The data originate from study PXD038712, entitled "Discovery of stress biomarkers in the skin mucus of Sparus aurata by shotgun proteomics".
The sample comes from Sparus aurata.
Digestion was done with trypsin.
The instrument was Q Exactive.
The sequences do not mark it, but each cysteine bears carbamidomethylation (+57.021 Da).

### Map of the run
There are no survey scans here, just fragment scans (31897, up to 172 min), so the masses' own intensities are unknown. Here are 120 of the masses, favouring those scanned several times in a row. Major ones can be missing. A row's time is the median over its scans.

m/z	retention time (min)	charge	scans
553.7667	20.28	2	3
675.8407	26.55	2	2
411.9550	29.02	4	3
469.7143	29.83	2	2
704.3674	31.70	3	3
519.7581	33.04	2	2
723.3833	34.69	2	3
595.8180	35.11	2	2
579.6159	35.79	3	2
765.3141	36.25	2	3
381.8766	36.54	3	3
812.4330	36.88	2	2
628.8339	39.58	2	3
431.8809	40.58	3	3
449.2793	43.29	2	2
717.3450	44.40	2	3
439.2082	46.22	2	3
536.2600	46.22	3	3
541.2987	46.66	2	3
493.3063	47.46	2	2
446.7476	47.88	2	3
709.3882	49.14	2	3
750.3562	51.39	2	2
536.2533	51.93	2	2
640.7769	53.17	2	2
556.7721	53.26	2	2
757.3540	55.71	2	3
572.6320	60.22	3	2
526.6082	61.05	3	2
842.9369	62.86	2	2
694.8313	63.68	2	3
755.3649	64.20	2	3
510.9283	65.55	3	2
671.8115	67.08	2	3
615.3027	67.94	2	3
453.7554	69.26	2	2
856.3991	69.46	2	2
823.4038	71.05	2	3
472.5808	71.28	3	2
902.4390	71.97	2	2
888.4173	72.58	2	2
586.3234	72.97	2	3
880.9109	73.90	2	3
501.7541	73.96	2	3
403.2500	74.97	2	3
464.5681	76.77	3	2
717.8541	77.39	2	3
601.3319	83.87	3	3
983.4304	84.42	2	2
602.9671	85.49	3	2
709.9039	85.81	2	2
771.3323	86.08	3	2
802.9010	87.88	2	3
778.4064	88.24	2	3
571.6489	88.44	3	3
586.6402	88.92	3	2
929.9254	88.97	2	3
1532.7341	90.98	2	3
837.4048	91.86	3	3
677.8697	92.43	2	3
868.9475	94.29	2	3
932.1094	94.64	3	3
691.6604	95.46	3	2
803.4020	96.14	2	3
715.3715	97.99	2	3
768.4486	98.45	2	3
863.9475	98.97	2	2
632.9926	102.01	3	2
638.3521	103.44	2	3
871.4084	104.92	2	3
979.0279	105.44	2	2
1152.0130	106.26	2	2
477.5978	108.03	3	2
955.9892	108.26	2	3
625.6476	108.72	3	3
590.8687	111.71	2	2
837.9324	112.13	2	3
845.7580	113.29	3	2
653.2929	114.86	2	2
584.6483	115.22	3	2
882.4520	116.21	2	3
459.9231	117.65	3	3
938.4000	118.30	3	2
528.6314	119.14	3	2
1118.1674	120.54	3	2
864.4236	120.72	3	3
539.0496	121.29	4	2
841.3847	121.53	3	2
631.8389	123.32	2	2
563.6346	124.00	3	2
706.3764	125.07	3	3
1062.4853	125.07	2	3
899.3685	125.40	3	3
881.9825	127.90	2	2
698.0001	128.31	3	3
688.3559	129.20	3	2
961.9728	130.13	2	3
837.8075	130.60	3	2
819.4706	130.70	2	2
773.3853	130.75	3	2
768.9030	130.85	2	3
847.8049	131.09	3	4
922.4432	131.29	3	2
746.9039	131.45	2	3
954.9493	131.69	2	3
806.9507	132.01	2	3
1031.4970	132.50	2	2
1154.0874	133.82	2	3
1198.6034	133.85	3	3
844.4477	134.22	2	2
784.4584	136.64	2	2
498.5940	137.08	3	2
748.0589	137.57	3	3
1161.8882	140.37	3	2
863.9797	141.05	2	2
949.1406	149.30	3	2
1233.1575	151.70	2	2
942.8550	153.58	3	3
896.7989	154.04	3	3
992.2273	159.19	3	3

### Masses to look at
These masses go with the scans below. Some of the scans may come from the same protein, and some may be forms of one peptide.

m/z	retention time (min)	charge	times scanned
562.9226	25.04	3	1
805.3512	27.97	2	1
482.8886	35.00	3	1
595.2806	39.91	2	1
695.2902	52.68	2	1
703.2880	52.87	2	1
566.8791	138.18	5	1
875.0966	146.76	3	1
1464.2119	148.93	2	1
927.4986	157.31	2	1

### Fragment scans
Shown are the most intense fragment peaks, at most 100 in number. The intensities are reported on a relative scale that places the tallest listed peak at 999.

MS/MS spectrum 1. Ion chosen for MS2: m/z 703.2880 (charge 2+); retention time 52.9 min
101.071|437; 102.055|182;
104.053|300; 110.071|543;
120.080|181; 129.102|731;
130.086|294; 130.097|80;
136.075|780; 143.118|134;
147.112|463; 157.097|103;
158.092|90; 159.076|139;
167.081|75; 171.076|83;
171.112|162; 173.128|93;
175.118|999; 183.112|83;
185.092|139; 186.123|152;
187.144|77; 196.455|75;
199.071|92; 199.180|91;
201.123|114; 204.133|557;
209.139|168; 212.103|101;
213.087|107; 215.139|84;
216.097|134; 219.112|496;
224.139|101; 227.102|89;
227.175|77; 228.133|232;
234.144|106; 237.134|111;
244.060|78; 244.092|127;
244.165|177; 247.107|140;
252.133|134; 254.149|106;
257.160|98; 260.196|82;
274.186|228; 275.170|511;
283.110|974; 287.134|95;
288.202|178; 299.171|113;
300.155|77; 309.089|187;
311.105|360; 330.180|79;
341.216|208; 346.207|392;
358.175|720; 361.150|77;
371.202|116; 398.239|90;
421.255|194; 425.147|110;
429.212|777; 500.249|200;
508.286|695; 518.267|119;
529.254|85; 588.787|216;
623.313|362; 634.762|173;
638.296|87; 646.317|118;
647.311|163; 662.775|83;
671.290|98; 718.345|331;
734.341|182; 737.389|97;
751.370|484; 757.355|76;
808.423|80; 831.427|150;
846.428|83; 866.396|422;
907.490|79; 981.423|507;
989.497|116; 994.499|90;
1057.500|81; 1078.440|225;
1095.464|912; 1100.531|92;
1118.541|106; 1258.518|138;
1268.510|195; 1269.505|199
Possible sequences:
#1 M(ox)YNDDQDSFVR [firm]
Protein: Bryoporin-like (LOC115571286, A0A671XID9)
Identified fragments: y1 at 175.118, y2 at 274.186, y3 at 421.255, y4 at 508.286, y5 at 623.313, y6 at 751.370, y7 at 866.396, y8 at 981.423, y9 at 1095.464, y10 at 1258.518, b2 at 311.105, b3 at 425.147, y1-NH3 at 158.092, y2-NH3 at 257.160, y6-NH3 at 734.341, y9-NH3 at 1078.440, b2-CH4SO at 247.107, b3-CH4SO at 361.150, a2 at 283.110, p-CH4SO(2+) at 671.290, imm Q at 101.071, imm M at 104.053, imm F at 120.080, imm Y at 136.075
Apparently also in the isolation window: VAGVAVVAPNANPPK/2 at m/z 702.40, with y1 at 147.112, b2 at 171.112, b3 at 228.133, y2 at 244.165, y3 at 341.216, b5 at 398.239, y7 at 737.389, y8 at 808.423, y9 at 907.490

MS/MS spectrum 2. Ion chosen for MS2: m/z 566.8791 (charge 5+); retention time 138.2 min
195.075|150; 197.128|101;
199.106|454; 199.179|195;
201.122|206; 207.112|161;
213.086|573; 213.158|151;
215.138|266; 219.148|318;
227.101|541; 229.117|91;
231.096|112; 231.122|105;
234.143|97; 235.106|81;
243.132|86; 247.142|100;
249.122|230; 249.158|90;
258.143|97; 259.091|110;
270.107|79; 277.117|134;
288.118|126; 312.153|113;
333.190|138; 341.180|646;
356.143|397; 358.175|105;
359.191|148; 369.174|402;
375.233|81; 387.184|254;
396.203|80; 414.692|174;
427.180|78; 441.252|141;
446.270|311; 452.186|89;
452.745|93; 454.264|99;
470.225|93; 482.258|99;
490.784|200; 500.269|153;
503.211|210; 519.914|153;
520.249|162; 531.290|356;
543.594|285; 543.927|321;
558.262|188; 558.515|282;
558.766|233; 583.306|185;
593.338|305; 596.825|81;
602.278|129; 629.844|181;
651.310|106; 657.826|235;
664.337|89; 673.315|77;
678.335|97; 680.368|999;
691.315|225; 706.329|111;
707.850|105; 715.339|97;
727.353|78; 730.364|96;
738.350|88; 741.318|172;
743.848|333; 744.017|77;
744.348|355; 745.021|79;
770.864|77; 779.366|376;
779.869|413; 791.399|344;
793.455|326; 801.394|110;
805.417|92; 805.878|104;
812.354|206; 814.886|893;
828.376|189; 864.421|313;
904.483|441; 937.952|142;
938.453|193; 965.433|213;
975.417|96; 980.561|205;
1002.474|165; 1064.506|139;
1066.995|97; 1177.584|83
Possible sequences:
#1 ETGVITPEEFVAAGDHLVHHCPTWK [firm]
Protein: Ubiquitin-like-conjugating enzyme ATG3 (ATG3, A0A671TY98)
Identified fragments: y2 at 333.190, y4 at 531.290, y5 at 691.315, y6 at 828.376, y6(2+) at 414.692, y7 at 965.433, y8 at 1064.506, y9 at 1177.584, y10(2+) at 657.826, y11(2+) at 715.339, y12(2+) at 743.848, y13(2+) at 779.366, y13(3+) at 519.914, y14(2+) at 814.886, y14(3+) at 543.594, y15(2+) at 864.421, y16(2+) at 937.952, y17(2+) at 1002.474, y18(2+) at 1066.995, y19(3+) at 744.017, b2 at 231.096, b3 at 288.118, b4 at 387.184, b5 at 500.269, y5-H2O at 673.315, y11-H2O(2+) at 706.329, y14-H2O(2+) at 805.878, b2-H2O at 213.086, b3-H2O at 270.107, b4-H2O at 369.174, b5-H2O at 482.258, b6-H2O at 583.306, a4 at 359.191, IT-H2O internal at 197.128, TP internal at 199.106, VI internal at 213.158, IT internal at 215.138, FV-CO internal at 219.148, PE internal at 227.101, FV internal at 247.142, EF-CO internal at 249.122, TGV internal at 258.143, EE internal at 259.091, EF internal at 277.117, PEE internal at 356.143, PEEF internal at 503.211, PEEFV internal at 602.278, y13(3+) iso1 at 520.249, y14(3+) iso1 at 543.927, y12(2+) iso1 at 744.348, y13(2+) iso1 at 779.869, y16(2+) iso1 at 938.453

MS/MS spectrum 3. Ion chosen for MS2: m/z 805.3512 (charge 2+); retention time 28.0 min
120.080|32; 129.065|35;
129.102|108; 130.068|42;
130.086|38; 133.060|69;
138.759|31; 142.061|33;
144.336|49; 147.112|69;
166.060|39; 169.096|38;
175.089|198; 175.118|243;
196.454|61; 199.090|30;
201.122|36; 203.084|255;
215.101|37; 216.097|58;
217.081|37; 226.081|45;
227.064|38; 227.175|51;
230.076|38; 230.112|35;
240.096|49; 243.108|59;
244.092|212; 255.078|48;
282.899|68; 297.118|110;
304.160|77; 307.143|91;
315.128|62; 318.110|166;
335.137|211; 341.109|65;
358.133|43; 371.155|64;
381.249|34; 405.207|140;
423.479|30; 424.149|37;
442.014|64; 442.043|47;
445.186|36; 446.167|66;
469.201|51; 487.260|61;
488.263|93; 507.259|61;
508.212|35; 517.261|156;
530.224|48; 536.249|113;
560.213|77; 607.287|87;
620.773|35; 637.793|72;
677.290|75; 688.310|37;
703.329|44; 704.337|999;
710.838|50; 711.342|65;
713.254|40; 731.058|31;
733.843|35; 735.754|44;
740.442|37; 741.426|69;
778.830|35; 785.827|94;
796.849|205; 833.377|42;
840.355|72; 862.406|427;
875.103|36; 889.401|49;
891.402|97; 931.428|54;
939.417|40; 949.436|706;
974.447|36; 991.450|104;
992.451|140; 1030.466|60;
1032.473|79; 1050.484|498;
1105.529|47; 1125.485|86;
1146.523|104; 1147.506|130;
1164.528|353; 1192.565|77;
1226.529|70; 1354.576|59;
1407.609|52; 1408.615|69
Possible sequences:
#1 MADQNTSGTPAMTER [firm]
Protein: TBC1 domain family, member 22a (TBC1D22A, A0A671TTG7)
Identified fragments: y1 at 175.118, y2 at 304.160, y3 at 405.207, y4 at 536.249, y5 at 607.287, y6 at 704.337, y8 at 862.406, y9 at 949.436, y10 at 1050.484, y11 at 1164.528, y13 at 1407.609, b2 at 203.084, b3 at 318.110, b4 at 446.167, b5 at 560.213, y9-H2O at 931.428, y10-H2O at 1032.473, y11-H2O at 1146.523, y11-NH3 at 1147.506, y12-H2O(2+) at 637.793, a2 at 175.089, PA internal at 169.096, NT internal at 216.097, QN internal at 243.108, DQ internal at 244.092, ADQ internal at 315.128, DQN internal at 358.133, PAMTE internal at 530.224, y13 iso1 at 1408.615

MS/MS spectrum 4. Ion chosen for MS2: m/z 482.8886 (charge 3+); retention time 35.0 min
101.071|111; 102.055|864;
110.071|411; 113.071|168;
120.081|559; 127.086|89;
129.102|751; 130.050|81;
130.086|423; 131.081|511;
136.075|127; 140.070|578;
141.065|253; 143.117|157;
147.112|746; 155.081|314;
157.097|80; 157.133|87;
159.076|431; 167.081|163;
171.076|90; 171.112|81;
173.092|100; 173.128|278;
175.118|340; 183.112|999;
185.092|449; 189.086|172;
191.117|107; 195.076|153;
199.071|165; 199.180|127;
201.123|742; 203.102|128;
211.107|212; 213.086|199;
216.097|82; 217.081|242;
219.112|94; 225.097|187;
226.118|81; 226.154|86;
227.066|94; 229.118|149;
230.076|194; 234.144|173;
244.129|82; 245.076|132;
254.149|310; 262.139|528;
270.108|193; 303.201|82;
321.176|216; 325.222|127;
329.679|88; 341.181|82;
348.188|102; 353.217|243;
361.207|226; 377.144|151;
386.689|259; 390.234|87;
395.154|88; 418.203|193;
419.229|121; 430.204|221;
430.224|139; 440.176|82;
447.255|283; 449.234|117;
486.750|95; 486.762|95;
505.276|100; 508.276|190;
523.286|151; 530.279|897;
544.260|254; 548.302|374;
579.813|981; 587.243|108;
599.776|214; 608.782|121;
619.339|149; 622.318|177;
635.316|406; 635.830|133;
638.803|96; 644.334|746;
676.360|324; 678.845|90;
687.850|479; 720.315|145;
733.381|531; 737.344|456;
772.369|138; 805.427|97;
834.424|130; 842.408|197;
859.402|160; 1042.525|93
Possible sequences:
#1 ETEDLSHWQSSK [firm]
Protein: Phosphatidylinositol transfer protein cytoplasmic 1b (pitpnc1b, A0A671XKD9)
Identified fragments: y1 at 147.112, y2 at 234.144, y3 at 321.176, y4 at 449.234, y5 at 635.316, y6 at 772.369, y6(2+) at 386.689, y7 at 859.402, y7(2+) at 430.204, y8(2+) at 486.750, y9(2+) at 544.260, y10(2+) at 608.782, y1-H2O at 129.102, y1-NH3 at 130.086, y10-H2O(2+) at 599.776, b2-H2O at 213.086, a1 at 102.055, a2 at 203.102, imm Q at 101.071, imm H at 110.071

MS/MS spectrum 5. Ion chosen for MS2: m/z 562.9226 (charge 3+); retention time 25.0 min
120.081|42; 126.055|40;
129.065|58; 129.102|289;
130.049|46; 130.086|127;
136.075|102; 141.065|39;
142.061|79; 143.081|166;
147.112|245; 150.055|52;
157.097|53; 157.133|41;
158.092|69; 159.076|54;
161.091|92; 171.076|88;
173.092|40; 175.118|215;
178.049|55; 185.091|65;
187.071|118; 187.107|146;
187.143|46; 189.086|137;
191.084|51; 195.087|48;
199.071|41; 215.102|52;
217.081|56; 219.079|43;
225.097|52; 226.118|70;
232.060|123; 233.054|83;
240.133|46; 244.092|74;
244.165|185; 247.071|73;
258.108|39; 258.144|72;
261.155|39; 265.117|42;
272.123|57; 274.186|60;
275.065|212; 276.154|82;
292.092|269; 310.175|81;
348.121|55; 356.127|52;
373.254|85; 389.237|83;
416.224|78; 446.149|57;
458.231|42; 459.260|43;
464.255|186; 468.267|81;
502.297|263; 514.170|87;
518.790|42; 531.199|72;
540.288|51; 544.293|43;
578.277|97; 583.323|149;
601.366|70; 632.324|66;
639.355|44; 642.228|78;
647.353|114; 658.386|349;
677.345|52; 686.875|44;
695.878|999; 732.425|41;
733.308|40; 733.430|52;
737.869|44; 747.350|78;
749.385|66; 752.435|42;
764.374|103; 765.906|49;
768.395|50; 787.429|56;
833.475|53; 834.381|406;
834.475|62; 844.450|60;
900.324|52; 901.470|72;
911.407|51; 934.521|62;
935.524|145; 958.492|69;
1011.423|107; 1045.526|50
Possible sequences:
#1 HSCEQSGGGEGVEVVR [firm]
Protein: Phosphatidylinositol transfer protein cytoplasmic 1b (pitpnc1b, A0A671XKD9)
Identified fragments: y1 at 175.118, y2 at 274.186, y3 at 373.254, y4 at 502.297, y5 at 601.366, y6 at 658.386, y7 at 787.429, y8 at 844.450, y9 at 901.470, y10 at 958.492, y11 at 1045.526, b2 at 225.097, b4 at 514.170, b5 at 642.228, b9 at 900.324, y1-NH3 at 158.092, b6-H2O(2+) at 356.127

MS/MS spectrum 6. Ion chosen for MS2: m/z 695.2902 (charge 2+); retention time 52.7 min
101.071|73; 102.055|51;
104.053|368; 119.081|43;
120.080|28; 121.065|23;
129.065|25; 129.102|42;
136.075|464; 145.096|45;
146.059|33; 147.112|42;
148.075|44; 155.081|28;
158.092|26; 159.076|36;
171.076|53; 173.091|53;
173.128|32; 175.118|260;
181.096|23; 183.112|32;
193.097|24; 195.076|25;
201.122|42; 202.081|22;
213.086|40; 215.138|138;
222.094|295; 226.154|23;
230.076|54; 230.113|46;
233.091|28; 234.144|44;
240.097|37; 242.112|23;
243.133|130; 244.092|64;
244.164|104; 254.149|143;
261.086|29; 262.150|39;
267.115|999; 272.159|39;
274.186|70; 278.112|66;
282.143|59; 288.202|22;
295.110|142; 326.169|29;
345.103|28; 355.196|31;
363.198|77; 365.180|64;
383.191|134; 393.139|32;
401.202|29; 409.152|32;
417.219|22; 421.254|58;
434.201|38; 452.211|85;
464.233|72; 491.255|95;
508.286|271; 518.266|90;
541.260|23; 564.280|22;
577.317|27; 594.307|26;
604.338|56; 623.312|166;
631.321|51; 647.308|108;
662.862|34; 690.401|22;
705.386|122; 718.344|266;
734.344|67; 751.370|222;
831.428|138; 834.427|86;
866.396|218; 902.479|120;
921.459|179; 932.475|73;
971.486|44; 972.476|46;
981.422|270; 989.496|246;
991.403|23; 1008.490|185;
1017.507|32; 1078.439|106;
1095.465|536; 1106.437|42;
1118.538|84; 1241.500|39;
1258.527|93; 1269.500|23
Against scan 1, this peptide measures about 16.00 Da lighter. Shared peaks include that scan's y3, y4, y5, y6, y7, y8, y9 and y10. Moved by the same mass: scan 1's b2 to 295.110, b3 to 409.152.
Possible sequences:
#1 MYNDDQDSFVR [firm]
Protein: Bryoporin-like (LOC115571286, A0A671XID9)
Identified fragments: y1 at 175.118, y2 at 274.186, y3 at 421.254, y4 at 508.286, y5 at 623.312, y6 at 751.370, y7 at 866.396, y8 at 981.422, y9 at 1095.465, y10 at 1258.527, b2 at 295.110, b3 at 409.152, y1-NH3 at 158.092, y4-NH3 at 491.255, y6-NH3 at 734.344, y9-NH3 at 1078.439, y10-NH3 at 1241.500, a2 at 267.115, ND-CO internal at 202.081, ND internal at 230.076, DQ internal at 244.092, YN internal at 278.112, NDD internal at 345.103, YND internal at 393.139, imm Q at 101.071, imm M at 104.053, imm F at 120.080, imm Y at 136.075
Apparently also in the isolation window: ASLEGTLAETQNR/2 at m/z 695.35, with b2 at 159.076, b3 at 272.159, b4 at 401.202, y3 at 417.219, y4 at 518.266, y5 at 647.308, y6 at 718.344, y7 at 831.428, y8 at 932.475, y9 at 989.496, y10 at 1118.538

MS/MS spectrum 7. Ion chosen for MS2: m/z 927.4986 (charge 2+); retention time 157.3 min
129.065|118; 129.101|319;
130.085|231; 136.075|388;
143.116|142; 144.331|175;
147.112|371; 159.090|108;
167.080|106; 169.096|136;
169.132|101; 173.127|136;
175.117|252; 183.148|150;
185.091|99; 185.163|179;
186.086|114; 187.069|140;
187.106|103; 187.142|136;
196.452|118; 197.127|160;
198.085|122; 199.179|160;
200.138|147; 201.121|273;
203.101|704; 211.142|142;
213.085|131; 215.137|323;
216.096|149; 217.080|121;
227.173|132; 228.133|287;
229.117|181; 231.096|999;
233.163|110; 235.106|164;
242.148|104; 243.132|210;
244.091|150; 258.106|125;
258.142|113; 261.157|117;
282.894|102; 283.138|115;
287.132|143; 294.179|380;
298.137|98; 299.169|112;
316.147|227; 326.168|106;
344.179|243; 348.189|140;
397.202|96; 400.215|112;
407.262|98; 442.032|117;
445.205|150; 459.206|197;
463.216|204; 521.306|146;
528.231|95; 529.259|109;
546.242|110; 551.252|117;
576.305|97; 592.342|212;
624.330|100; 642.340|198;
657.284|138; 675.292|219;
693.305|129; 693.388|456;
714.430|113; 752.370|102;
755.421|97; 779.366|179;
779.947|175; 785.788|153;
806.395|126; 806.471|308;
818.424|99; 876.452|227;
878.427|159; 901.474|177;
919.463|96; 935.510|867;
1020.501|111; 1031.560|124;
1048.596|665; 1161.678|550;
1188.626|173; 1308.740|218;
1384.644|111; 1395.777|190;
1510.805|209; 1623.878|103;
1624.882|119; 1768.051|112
Possible sequences:
#1 TELDRLLASIGRCPPR [speculative]
Protein: COMM domain-containing protein 3 (COMMD3, A0A671WCP1), if the peptide is right
Identified fragments: y1 at 175.117, y4 at 529.259, y12 at 1395.777, y13 at 1510.805, y14 at 1623.878, b2 at 231.096, b3 at 344.179, b4 at 459.206, b2-H2O at 213.085, b3-H2O at 326.168, a2 at 203.101, y14 iso1 at 1624.882

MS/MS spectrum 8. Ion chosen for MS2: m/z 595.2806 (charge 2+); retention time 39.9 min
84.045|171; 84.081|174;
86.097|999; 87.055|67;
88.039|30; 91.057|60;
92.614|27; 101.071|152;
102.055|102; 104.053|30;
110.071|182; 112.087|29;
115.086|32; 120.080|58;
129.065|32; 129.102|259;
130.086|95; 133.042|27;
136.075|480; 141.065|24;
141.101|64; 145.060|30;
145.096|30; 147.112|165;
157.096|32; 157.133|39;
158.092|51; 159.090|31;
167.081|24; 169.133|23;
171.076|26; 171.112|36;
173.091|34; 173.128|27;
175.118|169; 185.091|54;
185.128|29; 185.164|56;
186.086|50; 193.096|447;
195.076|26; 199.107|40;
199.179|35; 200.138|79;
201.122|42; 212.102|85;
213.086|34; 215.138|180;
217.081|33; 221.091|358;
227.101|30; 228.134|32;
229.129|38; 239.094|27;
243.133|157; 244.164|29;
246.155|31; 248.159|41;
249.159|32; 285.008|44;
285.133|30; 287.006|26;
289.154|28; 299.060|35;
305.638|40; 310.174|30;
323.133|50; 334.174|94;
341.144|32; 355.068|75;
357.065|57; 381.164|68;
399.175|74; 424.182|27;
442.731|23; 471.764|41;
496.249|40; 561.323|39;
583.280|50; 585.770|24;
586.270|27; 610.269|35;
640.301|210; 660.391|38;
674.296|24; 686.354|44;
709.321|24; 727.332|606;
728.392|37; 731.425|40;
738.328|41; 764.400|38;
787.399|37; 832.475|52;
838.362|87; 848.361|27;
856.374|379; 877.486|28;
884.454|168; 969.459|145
Possible sequences:
#1 GYLESGSSYAR [firm]
Protein: Cullin-associated and neddylation-dissociated 1 (CAND1, A0A671W972)
Identified fragments: y1 at 175.118, y2 at 246.155, y4 at 496.249, y5 at 583.280, y6 at 640.301, y7 at 727.332, y8 at 856.374, y9 at 969.459, b2 at 221.091, b3 at 334.174, y1-NH3 at 158.092, y2-NH3 at 229.129, y7-H2O at 709.321, y8-H2O at 838.362, a2 at 193.096, p-H2O(2+) at 586.270, SG internal at 145.060, LE-CO internal at 215.138, ES internal at 217.081, LE internal at 243.133, imm E-H2O at 84.045, imm L/I at 86.097, imm E at 102.055, imm R-NH3 at 112.087, imm Y at 136.075

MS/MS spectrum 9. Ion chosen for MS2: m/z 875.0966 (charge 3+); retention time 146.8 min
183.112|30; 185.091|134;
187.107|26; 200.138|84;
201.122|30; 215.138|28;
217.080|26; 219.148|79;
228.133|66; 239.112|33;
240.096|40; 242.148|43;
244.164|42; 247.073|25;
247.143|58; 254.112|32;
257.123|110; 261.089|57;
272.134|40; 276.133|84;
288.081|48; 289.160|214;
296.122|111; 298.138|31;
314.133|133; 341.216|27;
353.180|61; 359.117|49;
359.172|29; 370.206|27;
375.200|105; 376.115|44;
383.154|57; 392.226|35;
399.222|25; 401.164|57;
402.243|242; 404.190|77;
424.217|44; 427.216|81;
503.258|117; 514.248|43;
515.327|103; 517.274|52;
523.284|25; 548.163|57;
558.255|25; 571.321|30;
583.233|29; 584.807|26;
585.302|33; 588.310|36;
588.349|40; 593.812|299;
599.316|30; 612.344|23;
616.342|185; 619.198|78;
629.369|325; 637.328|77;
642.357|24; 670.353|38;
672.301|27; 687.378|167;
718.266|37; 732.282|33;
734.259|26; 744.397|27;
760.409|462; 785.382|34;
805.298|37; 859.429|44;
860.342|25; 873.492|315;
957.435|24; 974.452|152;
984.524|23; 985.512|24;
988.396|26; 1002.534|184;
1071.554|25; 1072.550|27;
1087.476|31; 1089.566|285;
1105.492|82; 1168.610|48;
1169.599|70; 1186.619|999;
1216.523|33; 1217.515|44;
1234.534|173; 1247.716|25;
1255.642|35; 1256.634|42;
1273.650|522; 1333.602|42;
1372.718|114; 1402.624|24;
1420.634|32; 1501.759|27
Possible sequences: no confident match

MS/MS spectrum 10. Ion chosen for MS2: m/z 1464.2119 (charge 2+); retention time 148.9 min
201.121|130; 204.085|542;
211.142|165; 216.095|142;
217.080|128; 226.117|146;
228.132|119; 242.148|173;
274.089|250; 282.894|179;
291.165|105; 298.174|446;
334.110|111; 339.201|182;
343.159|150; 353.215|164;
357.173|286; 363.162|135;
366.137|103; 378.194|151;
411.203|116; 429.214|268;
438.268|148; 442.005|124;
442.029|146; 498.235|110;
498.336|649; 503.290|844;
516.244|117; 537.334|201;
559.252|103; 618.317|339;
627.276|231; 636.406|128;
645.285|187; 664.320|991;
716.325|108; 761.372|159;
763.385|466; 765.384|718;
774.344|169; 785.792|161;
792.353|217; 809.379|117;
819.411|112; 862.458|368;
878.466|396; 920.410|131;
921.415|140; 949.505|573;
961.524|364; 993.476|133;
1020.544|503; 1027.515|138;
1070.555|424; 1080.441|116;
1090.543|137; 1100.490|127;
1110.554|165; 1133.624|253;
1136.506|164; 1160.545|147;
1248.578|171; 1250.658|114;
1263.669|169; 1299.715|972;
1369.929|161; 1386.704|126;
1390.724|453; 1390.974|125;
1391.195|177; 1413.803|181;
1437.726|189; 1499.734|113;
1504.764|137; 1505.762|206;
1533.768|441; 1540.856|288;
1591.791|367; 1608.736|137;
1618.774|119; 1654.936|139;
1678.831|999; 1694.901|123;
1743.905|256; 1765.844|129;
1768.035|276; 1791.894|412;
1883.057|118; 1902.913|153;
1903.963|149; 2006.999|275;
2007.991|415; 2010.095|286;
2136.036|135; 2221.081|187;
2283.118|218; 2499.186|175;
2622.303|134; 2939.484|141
Possible sequences:
#1 SPLMSEFQSQ(deam)ISSNQELAAIFDSIQR [good]
Protein: Cullin-associated and neddylation-dissociated 1 (CAND1, A0A671W972)
Identified fragments: y4 at 503.290, y5 at 618.317, y6 at 765.384, y7 at 878.466, y8 at 949.505, y9 at 1020.544, y10 at 1133.624, y12 at 1390.724, y13 at 1504.764, y14 at 1591.791, y15 at 1678.831, y16 at 1791.894, y18 at 2007.991, y19 at 2136.036, y20 at 2283.118, y22 at 2499.186, b3 at 298.174, b4 at 429.214, b5 at 516.244, b6 at 645.285, b7 at 792.353, b8 at 920.410, b4-H2O at 411.203, b5-H2O at 498.235, b6-H2O at 627.276, b7-H2O at 774.344, FQS internal at 363.162, b8 iso1 at 921.415, y13 iso1 at 1505.762

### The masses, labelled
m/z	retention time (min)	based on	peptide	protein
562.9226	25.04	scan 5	HSCEQSGGGEGVEVVR	pitpnc1b
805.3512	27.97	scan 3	MADQNTSGTPAMTER	TBC1D22A
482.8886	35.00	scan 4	ETEDLSHWQSSK	pitpnc1b
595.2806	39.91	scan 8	GYLESGSSYAR	CAND1
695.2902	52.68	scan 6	MYNDDQDSFVR	Bryoporin-like (A0A671XID9)
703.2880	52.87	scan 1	M(ox)YNDDQDSFVR	Bryoporin-like (A0A671XID9)
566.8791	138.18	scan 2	ETGVITPEEFVAAGDHLVHHCPTWK	ATG3
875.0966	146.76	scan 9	not assigned	-
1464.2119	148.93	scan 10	SPLMSEFQSQ(deam)ISSNQELAAIFDSIQR	CAND1
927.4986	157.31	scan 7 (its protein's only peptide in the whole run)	TELDRLLASIGRCPPR (only a guess)	COMMD3, if the peptide is right (rests on one peptide)

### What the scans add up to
- Scans 4 and 5: 2 peptides of Phosphatidylinositol transfer protein cytoplasmic 1b (pitpnc1b, A0A671XKD9). These scans cover residues 28-43 and 151-162 of its 307 residues.
- Scans 8 and 10: 2 peptides of Cullin-associated and neddylation-dissociated 1 (CAND1, A0A671W972). These scans cover residues 988-998 and 1208-1233 of its 1246 residues.